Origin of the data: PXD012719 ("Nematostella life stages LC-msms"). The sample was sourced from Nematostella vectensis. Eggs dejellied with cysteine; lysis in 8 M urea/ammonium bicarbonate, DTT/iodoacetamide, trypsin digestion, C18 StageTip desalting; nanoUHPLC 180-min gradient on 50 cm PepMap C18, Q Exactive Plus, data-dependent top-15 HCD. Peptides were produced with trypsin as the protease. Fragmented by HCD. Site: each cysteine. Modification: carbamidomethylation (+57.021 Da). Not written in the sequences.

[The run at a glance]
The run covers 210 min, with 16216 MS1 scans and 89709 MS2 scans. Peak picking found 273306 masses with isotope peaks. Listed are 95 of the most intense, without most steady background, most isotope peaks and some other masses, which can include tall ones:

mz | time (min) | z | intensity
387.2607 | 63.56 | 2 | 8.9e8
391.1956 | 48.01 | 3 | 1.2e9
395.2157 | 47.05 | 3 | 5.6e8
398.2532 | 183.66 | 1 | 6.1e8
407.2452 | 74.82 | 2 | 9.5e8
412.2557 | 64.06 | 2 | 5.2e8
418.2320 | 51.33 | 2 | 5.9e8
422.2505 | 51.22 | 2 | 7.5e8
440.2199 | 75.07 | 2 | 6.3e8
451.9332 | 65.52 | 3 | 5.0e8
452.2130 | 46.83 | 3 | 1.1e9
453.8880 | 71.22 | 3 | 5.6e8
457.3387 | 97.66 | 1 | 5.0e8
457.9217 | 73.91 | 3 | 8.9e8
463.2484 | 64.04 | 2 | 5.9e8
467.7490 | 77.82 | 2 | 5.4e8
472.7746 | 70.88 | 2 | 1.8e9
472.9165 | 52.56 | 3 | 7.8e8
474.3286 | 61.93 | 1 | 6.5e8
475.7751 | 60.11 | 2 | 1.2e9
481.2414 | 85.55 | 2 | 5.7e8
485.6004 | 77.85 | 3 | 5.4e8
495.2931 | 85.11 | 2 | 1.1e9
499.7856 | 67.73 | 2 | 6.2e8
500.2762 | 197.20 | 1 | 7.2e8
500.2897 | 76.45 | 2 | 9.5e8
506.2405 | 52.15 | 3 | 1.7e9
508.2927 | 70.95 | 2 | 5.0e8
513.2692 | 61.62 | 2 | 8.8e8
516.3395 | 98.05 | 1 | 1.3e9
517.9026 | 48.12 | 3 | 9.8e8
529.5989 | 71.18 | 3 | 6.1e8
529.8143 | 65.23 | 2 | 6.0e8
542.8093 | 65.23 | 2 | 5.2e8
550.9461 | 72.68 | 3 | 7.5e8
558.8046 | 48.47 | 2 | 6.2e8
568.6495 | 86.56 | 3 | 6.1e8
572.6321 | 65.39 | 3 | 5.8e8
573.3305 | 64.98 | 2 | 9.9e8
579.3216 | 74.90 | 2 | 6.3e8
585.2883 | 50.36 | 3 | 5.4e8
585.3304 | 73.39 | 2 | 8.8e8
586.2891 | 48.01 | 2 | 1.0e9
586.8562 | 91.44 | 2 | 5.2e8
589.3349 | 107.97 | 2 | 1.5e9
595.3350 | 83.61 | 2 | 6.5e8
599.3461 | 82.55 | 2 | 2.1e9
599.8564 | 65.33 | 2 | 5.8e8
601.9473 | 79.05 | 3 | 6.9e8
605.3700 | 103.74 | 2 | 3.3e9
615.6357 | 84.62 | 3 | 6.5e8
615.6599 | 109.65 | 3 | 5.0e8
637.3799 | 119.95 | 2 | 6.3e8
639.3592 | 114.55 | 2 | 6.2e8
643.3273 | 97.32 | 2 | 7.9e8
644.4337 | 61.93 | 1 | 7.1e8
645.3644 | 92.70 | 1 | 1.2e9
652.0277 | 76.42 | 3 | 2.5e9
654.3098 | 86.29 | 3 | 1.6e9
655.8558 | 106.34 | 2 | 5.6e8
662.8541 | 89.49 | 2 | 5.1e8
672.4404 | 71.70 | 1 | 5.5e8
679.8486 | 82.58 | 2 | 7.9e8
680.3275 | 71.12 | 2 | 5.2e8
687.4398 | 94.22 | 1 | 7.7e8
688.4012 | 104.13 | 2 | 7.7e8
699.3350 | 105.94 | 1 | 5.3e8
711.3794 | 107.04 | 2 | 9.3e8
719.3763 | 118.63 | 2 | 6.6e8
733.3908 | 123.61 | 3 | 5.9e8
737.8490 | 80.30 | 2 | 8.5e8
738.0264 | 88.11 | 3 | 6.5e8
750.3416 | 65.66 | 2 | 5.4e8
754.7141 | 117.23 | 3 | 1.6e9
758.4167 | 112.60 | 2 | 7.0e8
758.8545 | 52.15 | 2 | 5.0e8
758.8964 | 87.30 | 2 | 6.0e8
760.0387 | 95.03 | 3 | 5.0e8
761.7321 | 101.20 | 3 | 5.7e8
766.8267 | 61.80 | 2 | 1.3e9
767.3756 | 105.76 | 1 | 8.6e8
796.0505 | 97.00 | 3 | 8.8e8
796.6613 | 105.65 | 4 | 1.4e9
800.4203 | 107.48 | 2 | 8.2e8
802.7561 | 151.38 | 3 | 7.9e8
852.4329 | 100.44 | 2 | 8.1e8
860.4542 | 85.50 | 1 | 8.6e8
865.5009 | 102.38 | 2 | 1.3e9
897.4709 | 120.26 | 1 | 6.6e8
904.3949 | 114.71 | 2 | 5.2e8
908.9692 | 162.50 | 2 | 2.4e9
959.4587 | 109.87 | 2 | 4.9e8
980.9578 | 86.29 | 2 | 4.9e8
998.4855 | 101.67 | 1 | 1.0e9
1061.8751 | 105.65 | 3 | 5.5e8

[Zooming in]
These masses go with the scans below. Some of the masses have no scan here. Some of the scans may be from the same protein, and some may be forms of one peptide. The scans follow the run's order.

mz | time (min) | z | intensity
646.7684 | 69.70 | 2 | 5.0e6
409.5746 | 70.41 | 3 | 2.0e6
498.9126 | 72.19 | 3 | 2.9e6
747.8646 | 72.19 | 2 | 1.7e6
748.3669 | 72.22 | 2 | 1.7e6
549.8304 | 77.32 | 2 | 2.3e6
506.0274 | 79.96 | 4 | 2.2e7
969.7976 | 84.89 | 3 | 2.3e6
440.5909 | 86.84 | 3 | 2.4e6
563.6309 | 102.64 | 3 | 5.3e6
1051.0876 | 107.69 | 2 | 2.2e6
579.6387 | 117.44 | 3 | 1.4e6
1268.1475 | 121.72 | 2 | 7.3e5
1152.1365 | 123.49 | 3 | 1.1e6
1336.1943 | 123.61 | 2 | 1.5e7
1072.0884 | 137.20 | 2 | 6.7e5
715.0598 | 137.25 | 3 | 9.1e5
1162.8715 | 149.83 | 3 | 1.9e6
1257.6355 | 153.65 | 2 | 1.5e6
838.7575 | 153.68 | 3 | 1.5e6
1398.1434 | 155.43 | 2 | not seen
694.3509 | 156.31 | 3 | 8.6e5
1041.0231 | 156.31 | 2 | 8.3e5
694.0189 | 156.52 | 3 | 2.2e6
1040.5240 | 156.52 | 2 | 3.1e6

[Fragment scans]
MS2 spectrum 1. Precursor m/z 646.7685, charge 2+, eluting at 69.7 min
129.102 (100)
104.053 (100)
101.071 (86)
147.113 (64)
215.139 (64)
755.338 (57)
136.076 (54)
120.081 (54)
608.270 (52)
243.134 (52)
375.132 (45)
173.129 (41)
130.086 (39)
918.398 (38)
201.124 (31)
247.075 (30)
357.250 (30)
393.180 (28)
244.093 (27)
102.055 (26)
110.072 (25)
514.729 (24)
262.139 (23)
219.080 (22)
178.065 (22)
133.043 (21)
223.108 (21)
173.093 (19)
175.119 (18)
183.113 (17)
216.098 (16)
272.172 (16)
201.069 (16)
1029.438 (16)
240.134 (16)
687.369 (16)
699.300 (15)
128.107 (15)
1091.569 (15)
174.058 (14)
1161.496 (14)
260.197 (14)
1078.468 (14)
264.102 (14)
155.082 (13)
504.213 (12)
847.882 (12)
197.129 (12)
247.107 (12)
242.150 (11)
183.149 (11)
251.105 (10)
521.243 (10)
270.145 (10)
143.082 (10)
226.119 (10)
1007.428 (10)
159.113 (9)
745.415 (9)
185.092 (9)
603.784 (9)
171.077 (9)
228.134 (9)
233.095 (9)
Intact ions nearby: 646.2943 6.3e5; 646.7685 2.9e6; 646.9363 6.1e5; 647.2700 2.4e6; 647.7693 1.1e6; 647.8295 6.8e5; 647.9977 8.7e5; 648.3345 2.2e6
Candidate peptides:
1. MDQYFSQMDK (prob. 0.99)
From: Eukaryotic translation initiation factor 4 gamma 2 (NEMVEDRAFT_v1g130495, A7ST03)
Fragment ions: imm(Q) = 101.071; imm(M) = 104.053; imm(F) = 120.081; y1-H2O+ = 129.102; y1-NH3+ = 130.086; imm(Y) = 136.076; y1+ = 147.113; int(SQ) = 216.098; a2+ = 219.080; int(DQ) = 244.093; b2+ = 247.075; y2+ = 262.139; b3+ = 375.132; y3+ = 393.180; y4-NH3+ = 504.213; y8-H2O++ = 514.729; y4+ = 521.243; y5+ = 608.270; y6+ = 755.338; y7+ = 918.398; y8-NH3+ = 1029.438; y9+ = 1161.496

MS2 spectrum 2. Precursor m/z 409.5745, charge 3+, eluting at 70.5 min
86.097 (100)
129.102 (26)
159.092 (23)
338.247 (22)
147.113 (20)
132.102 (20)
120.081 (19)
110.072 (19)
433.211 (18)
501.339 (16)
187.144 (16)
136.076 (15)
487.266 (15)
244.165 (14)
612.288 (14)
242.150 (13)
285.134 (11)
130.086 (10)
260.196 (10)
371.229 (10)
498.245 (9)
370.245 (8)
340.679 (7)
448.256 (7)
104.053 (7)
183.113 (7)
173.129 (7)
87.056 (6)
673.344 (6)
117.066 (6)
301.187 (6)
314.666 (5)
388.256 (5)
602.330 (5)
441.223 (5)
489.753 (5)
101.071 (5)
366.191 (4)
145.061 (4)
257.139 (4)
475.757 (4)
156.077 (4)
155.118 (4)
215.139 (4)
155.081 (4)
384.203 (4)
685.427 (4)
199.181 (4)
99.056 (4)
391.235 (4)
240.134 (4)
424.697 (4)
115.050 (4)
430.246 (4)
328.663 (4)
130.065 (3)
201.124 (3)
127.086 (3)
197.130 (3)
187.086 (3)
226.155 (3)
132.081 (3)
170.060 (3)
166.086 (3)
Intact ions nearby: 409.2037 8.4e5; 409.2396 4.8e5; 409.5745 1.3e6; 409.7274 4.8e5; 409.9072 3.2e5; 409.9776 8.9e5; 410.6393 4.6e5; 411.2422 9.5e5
Candidate peptides:
1. HFVGGNILQIK picked at isotope +1 (prob. 0.99)
From: NACHT domain-containing protein (NEMVEDRAFT_v1g219373, A7SY65)
Fragment ions: imm(L/I) = 86.097; imm(N) = 87.056; imm(Q) = 101.071; imm(H) = 110.072; int(GG) = 115.050; imm(F) = 120.081; y1-H2O+ = 129.102; y1-NH3+ = 130.086; y1+ = 147.113; int(LQ) = 242.150; a2+ = 257.139; y2+ = 260.196; b2+ = 285.134; b3-H2O+ = 366.191; y3-H2O+ = 370.245; y3-NH3+ = 371.229; b3+ = 384.203; y3+ = 388.256; b4+ = 441.223; b5+ = 498.245; y4+ = 501.339; b6+ = 612.288

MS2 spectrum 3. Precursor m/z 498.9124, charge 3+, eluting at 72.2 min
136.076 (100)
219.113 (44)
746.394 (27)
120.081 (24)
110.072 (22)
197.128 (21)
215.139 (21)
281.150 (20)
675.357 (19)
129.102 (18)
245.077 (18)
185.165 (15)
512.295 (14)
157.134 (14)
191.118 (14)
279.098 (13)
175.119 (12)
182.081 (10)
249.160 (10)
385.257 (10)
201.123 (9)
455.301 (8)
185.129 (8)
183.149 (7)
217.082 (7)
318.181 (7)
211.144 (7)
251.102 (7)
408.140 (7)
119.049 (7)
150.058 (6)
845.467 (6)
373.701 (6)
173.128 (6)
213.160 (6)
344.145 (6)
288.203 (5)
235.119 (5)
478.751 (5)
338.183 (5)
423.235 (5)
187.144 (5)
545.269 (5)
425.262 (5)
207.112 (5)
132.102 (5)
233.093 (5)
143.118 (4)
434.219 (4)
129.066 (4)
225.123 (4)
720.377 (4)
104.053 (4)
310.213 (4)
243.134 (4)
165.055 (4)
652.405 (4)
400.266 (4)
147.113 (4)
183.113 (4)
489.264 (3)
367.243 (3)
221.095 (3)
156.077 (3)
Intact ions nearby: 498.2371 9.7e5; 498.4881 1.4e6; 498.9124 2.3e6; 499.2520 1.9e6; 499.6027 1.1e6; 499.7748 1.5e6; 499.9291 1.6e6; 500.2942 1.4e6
Candidate peptides:
1. ELYDEVAYSHIR (prob. 0.99)
From: NACHT domain-containing protein (NEMVEDRAFT_v1g219373, A7SY65)
Fragment ions: imm(H) = 110.072; imm(Y) = 136.076; y1+ = 175.119; a2+ = 215.139; b2-H2O+ = 225.123; b2+ = 243.134; y2+ = 288.203; y5++ = 338.183; int(DEV) = 344.145; y6++ = 373.701; int(YDE) = 408.140; y7++ = 423.235; y3+ = 425.262; y8-H2O++ = 478.751; y4+ = 512.295; y9++ = 545.269; y5+ = 675.357; y6+ = 746.394; y7+ = 845.467

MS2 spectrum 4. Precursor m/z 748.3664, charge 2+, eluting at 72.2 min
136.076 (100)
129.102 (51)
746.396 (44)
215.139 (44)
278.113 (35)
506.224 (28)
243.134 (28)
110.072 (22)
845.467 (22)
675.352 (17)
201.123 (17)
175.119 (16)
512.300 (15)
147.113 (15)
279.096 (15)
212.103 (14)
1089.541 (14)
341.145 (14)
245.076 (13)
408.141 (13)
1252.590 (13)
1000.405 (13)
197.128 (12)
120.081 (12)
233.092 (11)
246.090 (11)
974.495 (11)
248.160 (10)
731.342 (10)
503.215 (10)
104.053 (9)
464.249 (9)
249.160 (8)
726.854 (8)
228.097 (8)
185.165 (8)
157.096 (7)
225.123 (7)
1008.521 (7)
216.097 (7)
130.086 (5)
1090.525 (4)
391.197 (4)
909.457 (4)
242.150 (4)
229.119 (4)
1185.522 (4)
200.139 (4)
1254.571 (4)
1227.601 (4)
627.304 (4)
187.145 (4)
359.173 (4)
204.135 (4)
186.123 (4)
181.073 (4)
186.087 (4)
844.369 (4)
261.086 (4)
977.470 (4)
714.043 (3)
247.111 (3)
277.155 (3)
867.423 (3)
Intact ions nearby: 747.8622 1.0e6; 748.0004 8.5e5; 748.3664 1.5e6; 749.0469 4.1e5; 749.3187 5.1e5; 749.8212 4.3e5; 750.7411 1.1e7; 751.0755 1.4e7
Candidate peptides:
1. ELYDEVAYSHIR picked at isotope +1 (prob. 0.99)
From: NACHT domain-containing protein (NEMVEDRAFT_v1g219373, A7SY65)
Fragment ions: imm(H) = 110.072; imm(Y) = 136.076; y1+ = 175.119; int(EV-CO) = 201.123; a2+ = 215.139; b2-H2O+ = 225.123; int(EV) = 229.119; b2+ = 243.134; int(DE) = 245.076; int(LY-CO) = 249.160; int(LY) = 277.155; int(YD) = 279.096; int(YDE) = 408.141; b4-H2O+ = 503.215; y4+ = 512.300; y5+ = 675.352; y6+ = 746.396; y7+ = 845.467; y8+ = 974.495; y9+ = 1089.541; y10+ = 1252.590

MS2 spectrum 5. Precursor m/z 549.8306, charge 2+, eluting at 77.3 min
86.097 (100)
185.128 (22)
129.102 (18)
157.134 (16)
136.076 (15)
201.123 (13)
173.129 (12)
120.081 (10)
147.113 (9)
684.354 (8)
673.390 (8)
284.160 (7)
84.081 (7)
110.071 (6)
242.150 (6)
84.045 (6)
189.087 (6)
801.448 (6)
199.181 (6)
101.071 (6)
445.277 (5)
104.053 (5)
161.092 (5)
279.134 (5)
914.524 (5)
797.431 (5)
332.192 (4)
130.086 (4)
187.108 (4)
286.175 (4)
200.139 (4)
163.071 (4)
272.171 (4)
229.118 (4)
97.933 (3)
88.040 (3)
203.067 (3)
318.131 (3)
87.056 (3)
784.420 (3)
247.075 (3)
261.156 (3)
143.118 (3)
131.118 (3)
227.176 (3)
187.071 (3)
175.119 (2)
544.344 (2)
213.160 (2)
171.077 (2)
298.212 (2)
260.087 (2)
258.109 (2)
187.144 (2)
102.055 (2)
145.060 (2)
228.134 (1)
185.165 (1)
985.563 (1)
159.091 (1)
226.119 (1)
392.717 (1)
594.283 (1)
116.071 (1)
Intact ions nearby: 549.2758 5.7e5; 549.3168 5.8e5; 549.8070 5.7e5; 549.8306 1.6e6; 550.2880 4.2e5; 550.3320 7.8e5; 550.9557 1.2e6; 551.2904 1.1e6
Candidate peptides:
1. LALQEVIANK (prob. 0.99)
From: Purple acid phosphatase (NEMVEDRAFT_v1g136508, A7SXA0)
Fragment ions: imm(E-H2O) = 84.045; imm(K-NH3) = 84.081; imm(L/I) = 86.097; imm(N) = 87.056; imm(Q) = 101.071; imm(E) = 102.055; y1-H2O+ = 129.102; y1-NH3+ = 130.086; y1+ = 147.113; a2+ = 157.134; b2+ = 185.128; int(VI-CO) = 185.165; int(EV-CO) = 201.123; int(VI) = 213.160; int(EV) = 229.118; int(LQ) = 242.150; int(QE) = 258.109; y2+ = 261.156; b3+ = 298.212; y3+ = 332.192; y7-NH3++ = 392.717; y4+ = 445.277; y5+ = 544.344; y6+ = 673.390; y7-NH3+ = 784.420; y7+ = 801.448; y8+ = 914.524; y9+ = 985.563

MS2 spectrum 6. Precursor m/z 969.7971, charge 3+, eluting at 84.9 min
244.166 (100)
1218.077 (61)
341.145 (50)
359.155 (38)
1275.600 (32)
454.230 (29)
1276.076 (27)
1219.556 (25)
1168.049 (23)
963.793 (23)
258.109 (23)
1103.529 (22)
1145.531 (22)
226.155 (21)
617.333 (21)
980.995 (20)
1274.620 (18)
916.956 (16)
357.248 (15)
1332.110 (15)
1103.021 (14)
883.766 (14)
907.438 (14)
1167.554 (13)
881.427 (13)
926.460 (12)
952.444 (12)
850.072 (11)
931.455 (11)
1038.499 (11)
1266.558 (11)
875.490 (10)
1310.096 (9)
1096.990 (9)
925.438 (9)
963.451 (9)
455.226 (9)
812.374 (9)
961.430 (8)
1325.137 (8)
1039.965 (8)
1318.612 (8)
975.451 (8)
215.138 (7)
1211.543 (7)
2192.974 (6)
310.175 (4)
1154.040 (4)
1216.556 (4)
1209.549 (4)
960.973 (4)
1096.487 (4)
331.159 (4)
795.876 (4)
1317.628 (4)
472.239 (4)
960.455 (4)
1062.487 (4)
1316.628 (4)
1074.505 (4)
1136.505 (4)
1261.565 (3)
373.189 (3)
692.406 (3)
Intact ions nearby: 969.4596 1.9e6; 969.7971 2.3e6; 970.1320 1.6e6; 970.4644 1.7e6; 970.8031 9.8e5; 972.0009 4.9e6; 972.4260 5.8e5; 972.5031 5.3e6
Candidate peptides:
1. DAATITEEDKAASMRPSLASEDMELPK picked at isotope +1 (prob. 0.99)
From: NACHT domain-containing protein (NEMVEDRAFT_v1g219373, A7SY65)
Fragment ions: int(TI) = 215.138; y2-H2O+ = 226.155; y2+ = 244.166; b3+ = 258.109; a4+ = 331.159; b4-H2O+ = 341.145; y3+ = 357.248; b4+ = 359.155; b5-H2O+ = 454.230; b5+ = 472.239; y5+ = 617.333; b15++ = 795.876; y16++ = 881.427; y24+++ = 883.766; y25+++ = 907.438; y17++ = 916.956; prec-H2O+++ = 963.451; prec-NH3+++ = 963.793; y18++ = 980.995; y19++ = 1038.499; b10+ = 1074.505; y20++ = 1103.021; y20++ iso1 = 1103.529; b11+ = 1145.531; y21++ = 1167.554; y21++ iso1 = 1168.049; y22-NH3++ = 1209.549; b12+ = 1216.556; y22++ = 1218.077; b24-H2O++ = 1266.558; y23++ = 1274.620; y12+ = 1316.628; y12+ iso1 = 1317.628; y24++ = 1325.137; b25++ = 1332.110

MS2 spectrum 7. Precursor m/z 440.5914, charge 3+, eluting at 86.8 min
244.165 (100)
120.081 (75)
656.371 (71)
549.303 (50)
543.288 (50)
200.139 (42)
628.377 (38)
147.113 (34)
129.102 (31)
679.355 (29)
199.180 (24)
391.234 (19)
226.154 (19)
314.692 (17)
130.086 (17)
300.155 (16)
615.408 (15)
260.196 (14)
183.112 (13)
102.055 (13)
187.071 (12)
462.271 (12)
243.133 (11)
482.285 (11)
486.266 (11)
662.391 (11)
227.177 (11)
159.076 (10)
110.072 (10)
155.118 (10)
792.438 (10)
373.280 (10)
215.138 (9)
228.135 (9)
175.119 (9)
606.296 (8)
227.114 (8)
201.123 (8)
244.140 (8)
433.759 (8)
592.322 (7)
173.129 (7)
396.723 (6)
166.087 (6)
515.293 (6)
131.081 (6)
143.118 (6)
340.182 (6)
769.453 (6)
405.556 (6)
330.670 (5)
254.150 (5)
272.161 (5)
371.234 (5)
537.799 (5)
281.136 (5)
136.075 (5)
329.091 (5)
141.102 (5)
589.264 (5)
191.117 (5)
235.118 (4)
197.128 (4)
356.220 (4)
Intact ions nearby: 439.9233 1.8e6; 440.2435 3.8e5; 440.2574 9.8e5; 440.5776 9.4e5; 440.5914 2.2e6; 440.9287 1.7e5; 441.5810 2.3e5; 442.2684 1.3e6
Candidate peptides:
1. KLESEFVNLLK (prob. 0.99)
From: NACHT domain-containing protein (NEMVEDRAFT_v1g219373, A7SY65)
Fragment ions: imm(E) = 102.055; imm(F) = 120.081; y1-H2O+ = 129.102; y1-NH3+ = 130.086; y1+ = 147.113; y4++ = 244.165; y2+ = 260.196; y3+ = 373.280

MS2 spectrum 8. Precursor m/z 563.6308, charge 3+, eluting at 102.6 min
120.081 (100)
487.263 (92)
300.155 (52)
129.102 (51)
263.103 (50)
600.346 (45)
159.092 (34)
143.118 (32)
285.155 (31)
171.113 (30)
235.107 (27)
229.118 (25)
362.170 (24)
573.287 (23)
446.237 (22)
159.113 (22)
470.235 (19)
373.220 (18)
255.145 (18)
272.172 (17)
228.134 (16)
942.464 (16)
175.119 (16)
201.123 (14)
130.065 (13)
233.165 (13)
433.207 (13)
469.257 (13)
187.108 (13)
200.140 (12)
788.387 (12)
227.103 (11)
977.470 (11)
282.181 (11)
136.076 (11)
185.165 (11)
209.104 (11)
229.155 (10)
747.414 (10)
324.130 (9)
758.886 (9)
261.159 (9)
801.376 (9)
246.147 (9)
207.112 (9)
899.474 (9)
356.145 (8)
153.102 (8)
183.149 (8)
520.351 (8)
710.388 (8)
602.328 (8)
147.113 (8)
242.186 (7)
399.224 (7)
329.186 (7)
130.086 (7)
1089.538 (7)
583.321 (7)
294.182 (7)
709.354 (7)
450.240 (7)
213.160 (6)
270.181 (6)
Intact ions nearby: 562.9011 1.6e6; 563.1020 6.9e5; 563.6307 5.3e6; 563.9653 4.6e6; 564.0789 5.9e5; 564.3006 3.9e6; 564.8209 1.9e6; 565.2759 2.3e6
Candidate peptides:
1. LKWNGLDDFLNTPR (prob. 0.98)
From: Carboxypeptidase (NEMVEDRAFT_v1g136284, A7SX44)
Fragment ions: imm(F) = 120.081; imm(W) = 159.092; y1+ = 175.119; b2+ = 242.186; y2-NH3+ = 255.145; y2+ = 272.172; int(NGL) = 285.155; y3+ = 373.220; y4-H2O+ = 469.257; y4-NH3+ = 470.235; y4+ = 487.263; y5-NH3+ = 583.321; y5+ = 600.346; b12++ = 709.354; y6+ = 747.414; b8+ = 942.464; y8+ = 977.470; b9+ = 1089.538

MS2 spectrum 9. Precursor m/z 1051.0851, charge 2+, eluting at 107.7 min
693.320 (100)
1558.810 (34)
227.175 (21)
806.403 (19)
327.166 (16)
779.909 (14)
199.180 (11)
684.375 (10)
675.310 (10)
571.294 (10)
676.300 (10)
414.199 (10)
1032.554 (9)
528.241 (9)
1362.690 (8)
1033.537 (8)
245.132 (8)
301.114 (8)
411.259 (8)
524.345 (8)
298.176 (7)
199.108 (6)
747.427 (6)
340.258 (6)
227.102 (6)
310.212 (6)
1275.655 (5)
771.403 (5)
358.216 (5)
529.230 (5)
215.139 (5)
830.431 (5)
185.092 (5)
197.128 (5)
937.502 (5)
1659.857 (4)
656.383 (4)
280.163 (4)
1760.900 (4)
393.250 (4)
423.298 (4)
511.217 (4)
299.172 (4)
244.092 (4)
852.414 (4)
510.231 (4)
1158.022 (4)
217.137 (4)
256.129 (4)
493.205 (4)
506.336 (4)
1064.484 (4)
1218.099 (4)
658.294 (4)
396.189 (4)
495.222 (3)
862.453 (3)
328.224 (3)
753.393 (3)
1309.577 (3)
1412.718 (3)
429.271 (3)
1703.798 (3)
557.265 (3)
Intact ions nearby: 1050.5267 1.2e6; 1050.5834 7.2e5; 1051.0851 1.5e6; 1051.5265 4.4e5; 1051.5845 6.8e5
Candidate peptides:
1. LLLTTPVSGWGLDTEKLEK picked at isotope +1 (prob. 0.99)
From: Methyltransferase domain-containing protein (NEMVEDRAFT_v1g223766, A7T8E8)
Fragment ions: a2+ = 199.180; b2+ = 227.175; int(TPV) = 298.176; int(LLT-H2O) = 310.212; int(LLT) = 328.224; b3+ = 340.258; b4-H2O+ = 423.298; int(LLTT) = 429.271; b5-H2O+ = 524.345; y6+ = 747.427; y14-NH3++ = 771.403; y14++ = 779.909; y15++ = 830.431; y7+ = 862.453; y17++ = 937.502; y9+ = 1032.554; y11+ = 1275.655; y12+ = 1362.690; y14+ = 1558.810; y15+ = 1659.857; y16+ = 1760.900

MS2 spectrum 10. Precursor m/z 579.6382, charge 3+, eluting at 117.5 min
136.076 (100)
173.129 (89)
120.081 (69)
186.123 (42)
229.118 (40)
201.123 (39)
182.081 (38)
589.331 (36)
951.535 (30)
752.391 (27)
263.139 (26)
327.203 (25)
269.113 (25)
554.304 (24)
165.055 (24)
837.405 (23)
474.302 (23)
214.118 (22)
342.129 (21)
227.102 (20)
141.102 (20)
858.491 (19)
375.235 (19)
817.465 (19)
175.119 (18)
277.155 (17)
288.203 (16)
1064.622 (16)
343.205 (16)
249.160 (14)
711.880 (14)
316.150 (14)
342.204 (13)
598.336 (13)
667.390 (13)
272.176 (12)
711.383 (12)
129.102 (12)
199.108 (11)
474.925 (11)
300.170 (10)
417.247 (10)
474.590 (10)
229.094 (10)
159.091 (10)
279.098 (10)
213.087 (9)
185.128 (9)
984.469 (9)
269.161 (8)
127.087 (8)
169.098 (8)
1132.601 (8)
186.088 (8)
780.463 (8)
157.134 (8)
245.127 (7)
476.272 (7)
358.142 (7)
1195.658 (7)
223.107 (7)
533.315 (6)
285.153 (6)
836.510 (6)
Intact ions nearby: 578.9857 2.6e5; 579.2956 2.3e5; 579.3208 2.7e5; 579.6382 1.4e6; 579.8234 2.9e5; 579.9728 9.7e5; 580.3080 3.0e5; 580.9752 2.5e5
Candidate peptides:
1. SLDPEMLGNLIHEIR (prob. 0.99)
From: Major facilitator superfamily (MFS) profile domain-containing protein (NEMVEDRAFT_v1g109190, A7S8U0)
Fragment ions: a2+ = 173.129; y1+ = 175.119; b2+ = 201.123; int(LGN) = 285.153; y2+ = 288.203; b3+ = 316.150; int(DPE) = 342.129; int(PEM) = 358.142; y3+ = 417.247; y12+++ = 474.590; y12+++ iso1 = 474.925; y8++ = 476.272; y4+ = 554.304; y10-H2O++ = 589.331; y10++ = 598.336; y5+ = 667.390; y12++ = 711.383; y12++ iso1 = 711.880; y6+ = 780.463; y8+ = 951.535; y9+ = 1064.622; y10+ = 1195.658

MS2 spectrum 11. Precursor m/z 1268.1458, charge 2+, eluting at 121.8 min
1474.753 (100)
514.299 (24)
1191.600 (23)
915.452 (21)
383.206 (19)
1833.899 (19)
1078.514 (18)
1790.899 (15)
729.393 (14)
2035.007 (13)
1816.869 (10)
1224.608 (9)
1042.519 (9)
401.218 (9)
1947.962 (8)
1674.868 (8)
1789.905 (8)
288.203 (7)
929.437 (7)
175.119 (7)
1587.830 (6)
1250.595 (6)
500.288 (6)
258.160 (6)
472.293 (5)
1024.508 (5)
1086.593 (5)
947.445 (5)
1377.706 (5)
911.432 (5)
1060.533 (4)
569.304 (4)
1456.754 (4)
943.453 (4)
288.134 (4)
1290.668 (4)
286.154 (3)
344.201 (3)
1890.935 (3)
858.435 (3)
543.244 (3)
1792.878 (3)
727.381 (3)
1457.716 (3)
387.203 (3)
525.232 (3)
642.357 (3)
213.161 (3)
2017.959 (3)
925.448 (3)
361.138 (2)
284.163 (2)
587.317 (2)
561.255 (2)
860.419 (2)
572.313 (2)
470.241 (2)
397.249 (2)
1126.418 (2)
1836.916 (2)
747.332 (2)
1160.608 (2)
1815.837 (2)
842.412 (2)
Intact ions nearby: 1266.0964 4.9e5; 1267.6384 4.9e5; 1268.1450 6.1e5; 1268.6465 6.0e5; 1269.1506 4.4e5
Candidate peptides:
1. ITWVSGTDSLPSVLYGESQPEIR picked at isotope +1 (prob. 0.99)
From: Purple acid phosphatase (NEMVEDRAFT_v1g136508, A7SXA0)
Fragment ions: y1+ = 175.119; int(VL) = 213.161; int(WV-CO) = 258.160; int(WV) = 286.154; int(TW) = 288.134; y2+ = 288.203; int(SGTD) = 361.138; b3-H2O+ = 383.206; int(TWV) = 387.203; b3+ = 401.218; a4+ = 472.293; b4+ = 500.288; y4+ = 514.299; b5-H2O+ = 569.304; b5+ = 587.317; y5+ = 642.357; b7-H2O+ = 727.381; y6+ = 729.393; b8-H2O+ = 842.412; y7+ = 858.435; b8+ = 860.419; y8+ = 915.452; b9-H2O+ = 929.437; b9+ = 947.445; b10-H2O+ = 1042.519; b10+ = 1060.533; y9+ = 1078.514; y10+ = 1191.600; y11+ = 1290.668; y12+ = 1377.706; b14+ = 1456.754; y13-NH3+ = 1457.716; y13+ = 1474.753; y14+ = 1587.830; y15+ = 1674.868; y16+ = 1789.905; y16+ iso1 = 1790.899; y17+ = 1890.935; y18+ = 1947.962; y19-NH3+ = 2017.959; y19+ = 2035.007

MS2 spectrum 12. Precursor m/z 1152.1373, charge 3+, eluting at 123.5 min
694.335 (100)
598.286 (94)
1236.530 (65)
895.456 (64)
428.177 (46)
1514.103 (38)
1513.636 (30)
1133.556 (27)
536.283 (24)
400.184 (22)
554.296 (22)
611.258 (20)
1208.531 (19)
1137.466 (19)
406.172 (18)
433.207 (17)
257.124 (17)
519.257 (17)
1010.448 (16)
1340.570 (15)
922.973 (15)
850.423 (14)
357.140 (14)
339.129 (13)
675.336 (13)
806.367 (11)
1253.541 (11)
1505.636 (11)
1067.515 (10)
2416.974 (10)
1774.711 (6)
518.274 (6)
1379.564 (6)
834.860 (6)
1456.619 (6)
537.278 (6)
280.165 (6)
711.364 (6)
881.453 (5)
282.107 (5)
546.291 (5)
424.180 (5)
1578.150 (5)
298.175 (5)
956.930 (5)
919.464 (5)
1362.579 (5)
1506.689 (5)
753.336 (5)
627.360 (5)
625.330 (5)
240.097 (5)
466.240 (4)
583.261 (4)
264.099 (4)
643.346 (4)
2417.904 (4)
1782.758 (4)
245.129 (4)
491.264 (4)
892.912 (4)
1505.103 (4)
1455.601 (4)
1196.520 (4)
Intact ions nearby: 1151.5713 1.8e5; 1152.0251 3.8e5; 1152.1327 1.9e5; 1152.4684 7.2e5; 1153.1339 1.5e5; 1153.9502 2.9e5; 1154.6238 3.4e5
Candidate peptides:
1. DPSGAPGDGFHPWWGDFGDDSGGECGVPMYQR picked at isotope +1 (prob. 0.90)
From: Purple acid phosphatase (NEMVEDRAFT_v1g136508, A7SXA0)
Fragment ions: b3-H2O+ = 282.107; b4-H2O+ = 339.129; b4+ = 357.140; a5+ = 400.184; b5+ = 428.177; y3+ = 466.240; int(PGDGFH) = 611.258; y5+ = 694.335; y7+ = 850.423; y8+ = 1010.448; y10+ = 1196.520; y11+ = 1253.541; y12+ = 1340.570; y13+ = 1455.601; y27-NH3++ = 1505.103; y16+ = 1774.711

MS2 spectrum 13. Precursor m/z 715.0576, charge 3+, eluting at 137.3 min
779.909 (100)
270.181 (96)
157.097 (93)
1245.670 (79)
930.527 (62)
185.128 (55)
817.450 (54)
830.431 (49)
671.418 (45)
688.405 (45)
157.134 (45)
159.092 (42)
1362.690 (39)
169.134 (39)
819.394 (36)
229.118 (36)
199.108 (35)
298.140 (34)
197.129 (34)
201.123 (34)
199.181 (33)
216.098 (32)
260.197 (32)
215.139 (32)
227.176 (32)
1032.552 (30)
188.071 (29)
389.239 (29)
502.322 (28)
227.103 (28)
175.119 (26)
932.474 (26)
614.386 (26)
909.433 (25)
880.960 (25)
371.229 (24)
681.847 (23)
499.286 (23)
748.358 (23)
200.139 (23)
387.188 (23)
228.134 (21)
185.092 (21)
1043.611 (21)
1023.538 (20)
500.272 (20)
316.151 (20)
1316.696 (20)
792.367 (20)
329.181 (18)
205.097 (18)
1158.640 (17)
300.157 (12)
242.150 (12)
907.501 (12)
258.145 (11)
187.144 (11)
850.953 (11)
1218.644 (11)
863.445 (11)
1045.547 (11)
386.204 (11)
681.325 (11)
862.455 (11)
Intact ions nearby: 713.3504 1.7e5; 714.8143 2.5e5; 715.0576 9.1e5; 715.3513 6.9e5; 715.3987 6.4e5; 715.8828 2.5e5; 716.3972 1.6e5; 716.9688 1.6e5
Candidate peptides:
1. [Carbamyl]-LLLTTPVSGWGLDTEKLEK (prob. 0.85)
From: Methyltransferase domain-containing protein (NEMVEDRAFT_v1g223766, A7T8E8)
Fragment ions: b1+ = 157.097; imm(W) = 159.092; y2-H2O+ = 258.145; b2+ = 270.181; int(TTP) = 300.157; y3-H2O+ = 371.229; int(GLDT) = 387.188; y3+ = 389.239; int(EKLE) = 500.272; y12++ = 681.847; y14++ = 779.909; y15++ = 830.431; y7+ = 862.455; y16++ = 880.960; y9+ = 1032.552; y10+ = 1218.644; y12+ = 1362.690

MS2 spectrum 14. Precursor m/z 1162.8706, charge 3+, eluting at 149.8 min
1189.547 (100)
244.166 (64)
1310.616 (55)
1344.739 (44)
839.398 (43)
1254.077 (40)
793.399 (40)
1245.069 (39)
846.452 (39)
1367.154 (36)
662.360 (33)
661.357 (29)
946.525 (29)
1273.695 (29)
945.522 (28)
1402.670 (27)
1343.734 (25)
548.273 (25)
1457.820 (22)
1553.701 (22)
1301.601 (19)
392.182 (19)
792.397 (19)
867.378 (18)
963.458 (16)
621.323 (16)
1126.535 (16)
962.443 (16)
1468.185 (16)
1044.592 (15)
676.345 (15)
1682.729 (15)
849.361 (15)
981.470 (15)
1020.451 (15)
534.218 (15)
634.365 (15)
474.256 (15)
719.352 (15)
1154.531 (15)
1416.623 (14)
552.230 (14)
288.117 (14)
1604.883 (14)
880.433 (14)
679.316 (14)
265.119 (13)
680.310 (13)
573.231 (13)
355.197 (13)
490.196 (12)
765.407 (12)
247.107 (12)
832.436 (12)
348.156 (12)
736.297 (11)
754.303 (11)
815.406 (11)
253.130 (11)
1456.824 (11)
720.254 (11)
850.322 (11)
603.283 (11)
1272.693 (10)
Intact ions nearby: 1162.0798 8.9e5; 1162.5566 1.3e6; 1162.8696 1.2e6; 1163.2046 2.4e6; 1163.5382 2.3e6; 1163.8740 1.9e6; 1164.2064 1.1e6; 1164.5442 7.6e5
Candidate peptides:
1. YTTGEMALIEPLENLEEHDFSLDSMFTEPK (prob. 0.99)
From: NACHT domain-containing protein (NEMVEDRAFT_v1g219373, A7SY65)
Fragment ions: y2+ = 244.166; b2-H2O+ = 247.107; b2+ = 265.119; int(TGE) = 288.117; b3-H2O+ = 348.156; y3-H2O+ = 355.197; y4+ = 474.256; b5-H2O+ = 534.218; b5+ = 552.230; y5+ = 621.323; b7-H2O+ = 736.297; b7+ = 754.303; y7+ = 839.398; b8+ = 867.378; y10+ = 1154.531; y20++ = 1189.547; y21-H2O++ = 1245.069; y21++ = 1254.077; y11+ = 1301.601; y22++ = 1310.616; y23++ = 1367.154; y24++ = 1402.670; y12+ = 1416.623; y25++ = 1468.185; y13+ = 1553.701; y14+ = 1682.729
Probable co-eluting peptide: SGETEDTFIADLVVGLCAGQIK (2+), giving y6+ = 676.345; y8+ = 846.452; y9+ = 945.522; y10+ = 1044.592; y12+ = 1272.693; y13+ = 1343.734; y14+ = 1456.824

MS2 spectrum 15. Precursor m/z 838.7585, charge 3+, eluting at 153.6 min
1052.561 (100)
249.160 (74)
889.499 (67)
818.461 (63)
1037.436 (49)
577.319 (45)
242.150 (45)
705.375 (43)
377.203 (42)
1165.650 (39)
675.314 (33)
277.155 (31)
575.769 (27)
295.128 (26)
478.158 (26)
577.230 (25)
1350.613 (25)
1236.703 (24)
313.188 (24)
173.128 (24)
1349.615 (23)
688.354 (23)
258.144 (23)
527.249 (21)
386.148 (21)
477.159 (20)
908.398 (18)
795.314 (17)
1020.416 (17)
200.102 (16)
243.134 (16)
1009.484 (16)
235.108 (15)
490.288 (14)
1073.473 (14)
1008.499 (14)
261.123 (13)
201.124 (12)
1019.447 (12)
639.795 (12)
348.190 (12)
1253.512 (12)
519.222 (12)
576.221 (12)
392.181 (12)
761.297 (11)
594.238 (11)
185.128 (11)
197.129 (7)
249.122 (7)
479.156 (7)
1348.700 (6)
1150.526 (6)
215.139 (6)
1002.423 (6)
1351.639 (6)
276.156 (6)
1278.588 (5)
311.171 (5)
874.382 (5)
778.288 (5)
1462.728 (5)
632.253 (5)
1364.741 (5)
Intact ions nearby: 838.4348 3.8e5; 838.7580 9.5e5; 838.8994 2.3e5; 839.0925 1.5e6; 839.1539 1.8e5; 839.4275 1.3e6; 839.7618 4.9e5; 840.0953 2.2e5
Candidate peptides:
1. YIDSDSNLELQALYALQSLTEK (prob. 0.99)
From: Eukaryotic translation initiation factor 4 gamma 2 (NEMVEDRAFT_v1g130495, A7ST03)
Fragment ions: int(SL-CO) = 173.128; int(AL) = 185.128; int(LT-H2O) = 197.129; int(QA) = 200.102; int(SL) = 201.124; int(LT) = 215.139; int(YA) = 235.108; int(LQ) = 242.150; int(LE) = 243.134; a2+ = 249.160; y2-H2O+ = 258.144; y2+ = 276.156; b2+ = 277.155; int(LQA) = 313.188; int(ALY) = 348.190; y3+ = 377.203; b3+ = 392.181; y4+ = 490.288; y5+ = 577.319; b5+ = 594.238; y6-NH3+ = 688.354; y6+ = 705.375; b7-NH3+ = 778.288; b7+ = 795.314; y7+ = 818.461; y8+ = 889.499; b8+ = 908.398; b9-NH3+ = 1020.416; b9+ = 1037.436; y9+ = 1052.561; b10+ = 1150.526; y10+ = 1165.650; b11+ = 1278.588; b12+ = 1349.615; b12+ iso1 = 1350.613; y12+ = 1364.741

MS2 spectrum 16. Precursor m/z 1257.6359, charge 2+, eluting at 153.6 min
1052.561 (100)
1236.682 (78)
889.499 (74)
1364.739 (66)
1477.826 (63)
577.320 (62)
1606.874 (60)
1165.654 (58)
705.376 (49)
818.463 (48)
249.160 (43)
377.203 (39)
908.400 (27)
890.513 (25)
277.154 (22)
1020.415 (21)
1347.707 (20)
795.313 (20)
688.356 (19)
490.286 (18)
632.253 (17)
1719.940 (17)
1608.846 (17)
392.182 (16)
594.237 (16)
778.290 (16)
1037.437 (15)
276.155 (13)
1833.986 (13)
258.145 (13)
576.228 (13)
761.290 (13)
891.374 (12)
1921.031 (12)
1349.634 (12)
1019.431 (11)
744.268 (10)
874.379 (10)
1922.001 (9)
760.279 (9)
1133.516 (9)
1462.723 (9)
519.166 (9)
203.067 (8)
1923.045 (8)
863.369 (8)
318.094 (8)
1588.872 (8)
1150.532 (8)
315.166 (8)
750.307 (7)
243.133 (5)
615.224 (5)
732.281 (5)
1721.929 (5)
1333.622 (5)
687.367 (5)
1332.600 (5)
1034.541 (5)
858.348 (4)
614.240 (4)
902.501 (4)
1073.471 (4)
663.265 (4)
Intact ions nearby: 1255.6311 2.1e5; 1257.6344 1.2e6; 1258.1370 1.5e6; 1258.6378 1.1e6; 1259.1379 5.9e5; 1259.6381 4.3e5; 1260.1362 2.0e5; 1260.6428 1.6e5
The same neutral mass as scan 15, at another charge and at about the same time. The peaks in common include that scan's y4+, y5+, y6+, y7+, y8+, y9+, y10+ and y12+.
Candidate peptides:
1. YIDSDSNLELQALYALQSLTEK (prob. 0.99)
From: Eukaryotic translation initiation factor 4 gamma 2 (NEMVEDRAFT_v1g130495, A7ST03)
Fragment ions: int(DS) = 203.067; int(LE) = 243.133; a2+ = 249.160; y2-H2O+ = 258.145; y2+ = 276.155; b2+ = 277.154; int(SNL) = 315.166; int(DSD) = 318.094; y3+ = 377.203; b3+ = 392.182; y4+ = 490.286; b5-H2O+ = 576.228; y5+ = 577.320; b5+ = 594.237; b6-H2O+ = 663.265; y6-H2O+ = 687.367; y6-NH3+ = 688.356; y6+ = 705.376; b7-NH3+ = 778.290; b7+ = 795.313; y7+ = 818.463; y8+ = 889.499; b8-NH3+ = 891.374; b8+ = 908.400; b9-H2O+ = 1019.431; b9-NH3+ = 1020.415; y9-H2O+ = 1034.541; b9+ = 1037.437; y9+ = 1052.561; b10+ = 1150.532; y10+ = 1165.654; y11+ = 1236.682; b12-NH3+ = 1332.600; y12-NH3+ = 1347.707; b12+ = 1349.634; y12+ = 1364.739; y13+ = 1477.826; y14-H2O+ = 1588.872; y14+ = 1606.874; y15+ = 1719.940; y16+ = 1833.986; y17+ = 1921.031

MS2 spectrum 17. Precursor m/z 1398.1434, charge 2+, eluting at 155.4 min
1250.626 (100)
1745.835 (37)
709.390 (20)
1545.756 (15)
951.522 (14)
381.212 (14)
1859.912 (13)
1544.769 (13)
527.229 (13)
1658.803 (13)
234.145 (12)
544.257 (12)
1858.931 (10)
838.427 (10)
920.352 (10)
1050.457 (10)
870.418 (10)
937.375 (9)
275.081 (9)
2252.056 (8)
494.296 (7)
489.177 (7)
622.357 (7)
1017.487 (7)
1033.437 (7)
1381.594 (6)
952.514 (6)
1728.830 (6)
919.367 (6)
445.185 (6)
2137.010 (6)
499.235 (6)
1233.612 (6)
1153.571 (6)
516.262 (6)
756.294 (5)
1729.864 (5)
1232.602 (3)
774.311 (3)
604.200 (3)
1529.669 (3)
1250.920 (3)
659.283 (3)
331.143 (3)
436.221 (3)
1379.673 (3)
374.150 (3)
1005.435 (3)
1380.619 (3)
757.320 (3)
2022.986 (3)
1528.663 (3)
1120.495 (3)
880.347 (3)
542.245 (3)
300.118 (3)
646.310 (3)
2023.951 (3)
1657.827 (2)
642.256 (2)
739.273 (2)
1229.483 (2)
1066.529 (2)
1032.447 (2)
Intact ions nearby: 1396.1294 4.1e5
Candidate peptides:
1. GLCNVDDYISNFFPSDLESQLFSK (prob. 0.99)
From: NACHT domain-containing protein (NEMVEDRAFT_v1g219373, A7SY65)
Fragment ions: y2+ = 234.145; int(CN) = 275.081; int(PSD) = 300.118; b3+ = 331.143; int(CNV) = 374.150; y3+ = 381.212; b4+ = 445.185; int(CNVD) = 489.177; y4+ = 494.296; a5+ = 516.262; b5-NH3+ = 527.229; int(PSDLE) = 542.245; b5+ = 544.257; y5+ = 622.357; b6-NH3+ = 642.256; b6+ = 659.283; y6+ = 709.390; b7-H2O+ = 756.294; b7+ = 774.311; y7+ = 838.427; b8-H2O+ = 919.367; b8-NH3+ = 920.352; b8+ = 937.375; y8+ = 951.522; b9-H2O+ = 1032.447; b9-NH3+ = 1033.437; b9+ = 1050.457; y9+ = 1066.529; y10+ = 1153.571; y11-H2O+ = 1232.602; y11-NH3+ = 1233.612; y11+ = 1250.626; y12-H2O+ = 1379.673; b12-NH3+ = 1381.594; b13-NH3+ = 1528.663; b13-NH3+ iso1 = 1529.669; y13+ = 1544.769; y14+ = 1658.803; y15-NH3+ = 1728.830; y15+ = 1745.835; y16+ = 1858.931; y18+ = 2137.010; y19+ = 2252.056

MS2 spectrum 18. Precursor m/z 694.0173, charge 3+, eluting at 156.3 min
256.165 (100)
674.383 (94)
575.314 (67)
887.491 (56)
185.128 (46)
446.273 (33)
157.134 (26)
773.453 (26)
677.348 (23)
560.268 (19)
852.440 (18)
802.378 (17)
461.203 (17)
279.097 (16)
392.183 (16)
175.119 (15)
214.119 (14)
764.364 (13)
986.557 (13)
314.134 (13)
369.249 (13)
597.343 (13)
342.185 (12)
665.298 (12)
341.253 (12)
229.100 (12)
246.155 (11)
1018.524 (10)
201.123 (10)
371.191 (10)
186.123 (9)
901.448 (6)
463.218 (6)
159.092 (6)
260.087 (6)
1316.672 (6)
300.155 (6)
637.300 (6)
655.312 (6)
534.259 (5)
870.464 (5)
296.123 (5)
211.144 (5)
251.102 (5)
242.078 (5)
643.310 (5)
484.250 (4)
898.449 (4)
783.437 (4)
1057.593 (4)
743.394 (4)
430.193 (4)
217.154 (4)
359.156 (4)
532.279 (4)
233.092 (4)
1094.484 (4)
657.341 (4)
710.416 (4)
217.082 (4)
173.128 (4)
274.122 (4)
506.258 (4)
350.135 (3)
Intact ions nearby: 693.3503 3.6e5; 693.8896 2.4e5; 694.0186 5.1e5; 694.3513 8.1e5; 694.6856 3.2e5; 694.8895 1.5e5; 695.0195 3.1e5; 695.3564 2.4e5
Candidate peptides:
1. YDLAAMVGSDAVNVVESLAR (prob. 0.99)
From: NACHT domain-containing protein (NEMVEDRAFT_v1g219373, A7SY65)
Fragment ions: int(LA-CO) = 157.134; int(SL-CO) = 173.128; y1+ = 175.119; int(LA) = 185.128; int(VN-CO) = 186.123; int(SL) = 201.123; int(VN) = 214.119; int(ES) = 217.082; int(GSD-H2O) = 242.078; y2+ = 246.155; a2+ = 251.102; int(LAA) = 256.165; int(GSD) = 260.087; int(AAM) = 274.122; b2+ = 279.097; int(DLA) = 300.155; int(VGSD) = 359.156; int(DLAA) = 371.191; b3+ = 392.183; y4+ = 446.273; b4+ = 463.218; a5+ = 506.258; b5+ = 534.259; y5+ = 575.314; a6+ = 637.300; b6+ = 665.298; y6+ = 674.383; b7+ = 764.364; y7+ = 773.453; y8-NH3+ = 870.464; y8+ = 887.491; y9+ = 986.557; y10+ = 1057.593; b11+ = 1094.484; y13+ = 1316.672

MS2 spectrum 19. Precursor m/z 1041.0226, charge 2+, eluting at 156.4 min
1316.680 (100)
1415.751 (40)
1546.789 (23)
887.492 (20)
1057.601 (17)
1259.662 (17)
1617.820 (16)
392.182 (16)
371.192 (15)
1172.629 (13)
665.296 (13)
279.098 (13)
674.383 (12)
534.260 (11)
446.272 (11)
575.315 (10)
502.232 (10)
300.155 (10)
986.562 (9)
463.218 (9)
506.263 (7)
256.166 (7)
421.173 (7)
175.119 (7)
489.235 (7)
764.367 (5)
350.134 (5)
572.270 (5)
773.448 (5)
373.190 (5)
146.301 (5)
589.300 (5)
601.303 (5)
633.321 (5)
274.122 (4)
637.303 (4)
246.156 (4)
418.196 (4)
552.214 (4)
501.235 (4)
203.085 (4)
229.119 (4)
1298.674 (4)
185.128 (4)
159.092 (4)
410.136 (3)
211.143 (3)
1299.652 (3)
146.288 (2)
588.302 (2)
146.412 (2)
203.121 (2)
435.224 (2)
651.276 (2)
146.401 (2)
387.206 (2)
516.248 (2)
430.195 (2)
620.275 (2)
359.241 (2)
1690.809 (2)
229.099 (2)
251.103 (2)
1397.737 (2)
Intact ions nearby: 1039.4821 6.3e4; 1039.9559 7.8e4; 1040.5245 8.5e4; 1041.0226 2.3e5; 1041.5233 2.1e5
Candidate peptides:
1. YDLAAMVGSDAVNVVESLAR picked at isotope +1 (prob. 0.99)
From: NACHT domain-containing protein (NEMVEDRAFT_v1g219373, A7SY65)
Fragment ions: y1+ = 175.119; int(LA) = 185.128; int(AM) = 203.085; int(DL) = 229.119; y2+ = 246.156; a2+ = 251.103; int(LAA) = 256.166; int(AAM) = 274.122; b2+ = 279.098; int(DLA) = 300.155; y3+ = 359.241; int(DLAA) = 371.192; int(AAMV) = 373.190; int(LAAM) = 387.206; b3+ = 392.182; a4+ = 435.224; y4+ = 446.272; b4+ = 463.218; a5+ = 506.263; b5-H2O+ = 516.248; b5+ = 534.260; y5+ = 575.315; a6+ = 637.303; b6+ = 665.296; y6+ = 674.383; b7+ = 764.367; y7+ = 773.448; y8+ = 887.492; y9+ = 986.562; y10+ = 1057.601; y11+ = 1172.629; y12+ = 1259.662; y13-H2O+ = 1298.674; y13-NH3+ = 1299.652; y13+ = 1316.680; y14-H2O+ = 1397.737; y14+ = 1415.751; y15+ = 1546.789; y16+ = 1617.820

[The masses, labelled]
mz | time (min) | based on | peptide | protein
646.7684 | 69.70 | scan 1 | MDQYFSQMDK | Eukaryotic translation initiation factor 4 gamma 2 (A7ST03)
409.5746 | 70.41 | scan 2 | HFVGGNILQIK picked at isotope +1 | NACHT domain-containing protein (A7SY65)
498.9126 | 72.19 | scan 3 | ELYDEVAYSHIR | NACHT domain-containing protein (A7SY65)
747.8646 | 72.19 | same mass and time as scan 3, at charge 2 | ELYDEVAYSHIR | NACHT domain-containing protein (A7SY65)
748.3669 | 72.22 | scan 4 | ELYDEVAYSHIR picked at isotope +1 | NACHT domain-containing protein (A7SY65)
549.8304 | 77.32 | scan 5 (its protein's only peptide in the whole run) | LALQEVIANK | Purple acid phosphatase (A7SXA0) (rests on one peptide)
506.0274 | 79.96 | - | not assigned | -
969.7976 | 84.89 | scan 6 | DAATITEEDKAASMRPSLASEDMELPK picked at isotope +1 | NACHT domain-containing protein (A7SY65)
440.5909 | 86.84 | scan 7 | KLESEFVNLLK | NACHT domain-containing protein (A7SY65)
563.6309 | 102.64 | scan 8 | LKWNGLDDFLNTPR | Carboxypeptidase (A7SX44)
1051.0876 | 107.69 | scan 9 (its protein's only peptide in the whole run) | LLLTTPVSGWGLDTEKLEK picked at isotope +1 | Methyltransferase domain-containing protein (A7T8E8) (rests on one peptide)
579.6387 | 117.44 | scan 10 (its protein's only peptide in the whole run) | SLDPEMLGNLIHEIR | Major facilitator superfamily (MFS) profile domain-containing protein (A7S8U0) (rests on one peptide)
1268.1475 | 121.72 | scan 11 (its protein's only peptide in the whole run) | ITWVSGTDSLPSVLYGESQPEIR picked at isotope +1 | Purple acid phosphatase (A7SXA0) (rests on one peptide)
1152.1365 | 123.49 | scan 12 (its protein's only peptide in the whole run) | DPSGAPGDGFHPWWGDFGDDSGGECGVPMYQR picked at isotope +1 | Purple acid phosphatase (A7SXA0) (rests on one peptide)
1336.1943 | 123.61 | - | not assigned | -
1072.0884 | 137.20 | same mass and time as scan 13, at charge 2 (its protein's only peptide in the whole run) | [Carbamyl]-LLLTTPVSGWGLDTEKLEK | Methyltransferase domain-containing protein (A7T8E8) (rests on one peptide)
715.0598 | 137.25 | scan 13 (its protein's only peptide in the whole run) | [Carbamyl]-LLLTTPVSGWGLDTEKLEK | Methyltransferase domain-containing protein (A7T8E8) (rests on one peptide)
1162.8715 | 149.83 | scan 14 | YTTGEMALIEPLENLEEHDFSLDSMFTEPK | NACHT domain-containing protein (A7SY65)
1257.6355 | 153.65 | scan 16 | YIDSDSNLELQALYALQSLTEK | Eukaryotic translation initiation factor 4 gamma 2 (A7ST03)
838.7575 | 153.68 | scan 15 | YIDSDSNLELQALYALQSLTEK | Eukaryotic translation initiation factor 4 gamma 2 (A7ST03)
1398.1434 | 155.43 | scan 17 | GLCNVDDYISNFFPSDLESQLFSK | NACHT domain-containing protein (A7SY65)
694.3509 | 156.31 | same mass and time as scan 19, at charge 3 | YDLAAMVGSDAVNVVESLAR picked at isotope +1 | NACHT domain-containing protein (A7SY65)
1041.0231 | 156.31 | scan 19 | YDLAAMVGSDAVNVVESLAR picked at isotope +1 | NACHT domain-containing protein (A7SY65)
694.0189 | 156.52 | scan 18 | YDLAAMVGSDAVNVVESLAR | NACHT domain-containing protein (A7SY65)
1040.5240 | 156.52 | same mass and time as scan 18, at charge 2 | YDLAAMVGSDAVNVVESLAR | NACHT domain-containing protein (A7SY65)

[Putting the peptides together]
- Scans 1, 15 and 16: 2 peptides of Eukaryotic translation initiation factor 4 gamma 2 (NEMVEDRAFT_v1g130495, A7ST03). These scans cover residues 195-204 and 733-754 of its 821 residues.
- Scans 2, 3, 4, 6, 7, 14, 17, 18 and 19: 7 peptides of NACHT domain-containing protein (NEMVEDRAFT_v1g219373, A7SY65). These scans cover residues 233-259, 274-303, 466-500, 540-551, 660-679 and 713-723 of its 1189 residues.
- Scans 5, 11 and 12: 3 peptides of Purple acid phosphatase (NEMVEDRAFT_v1g136508, A7SXA0). These scans cover residues 116-138, 252-261 and 315-346 of its 529 residues.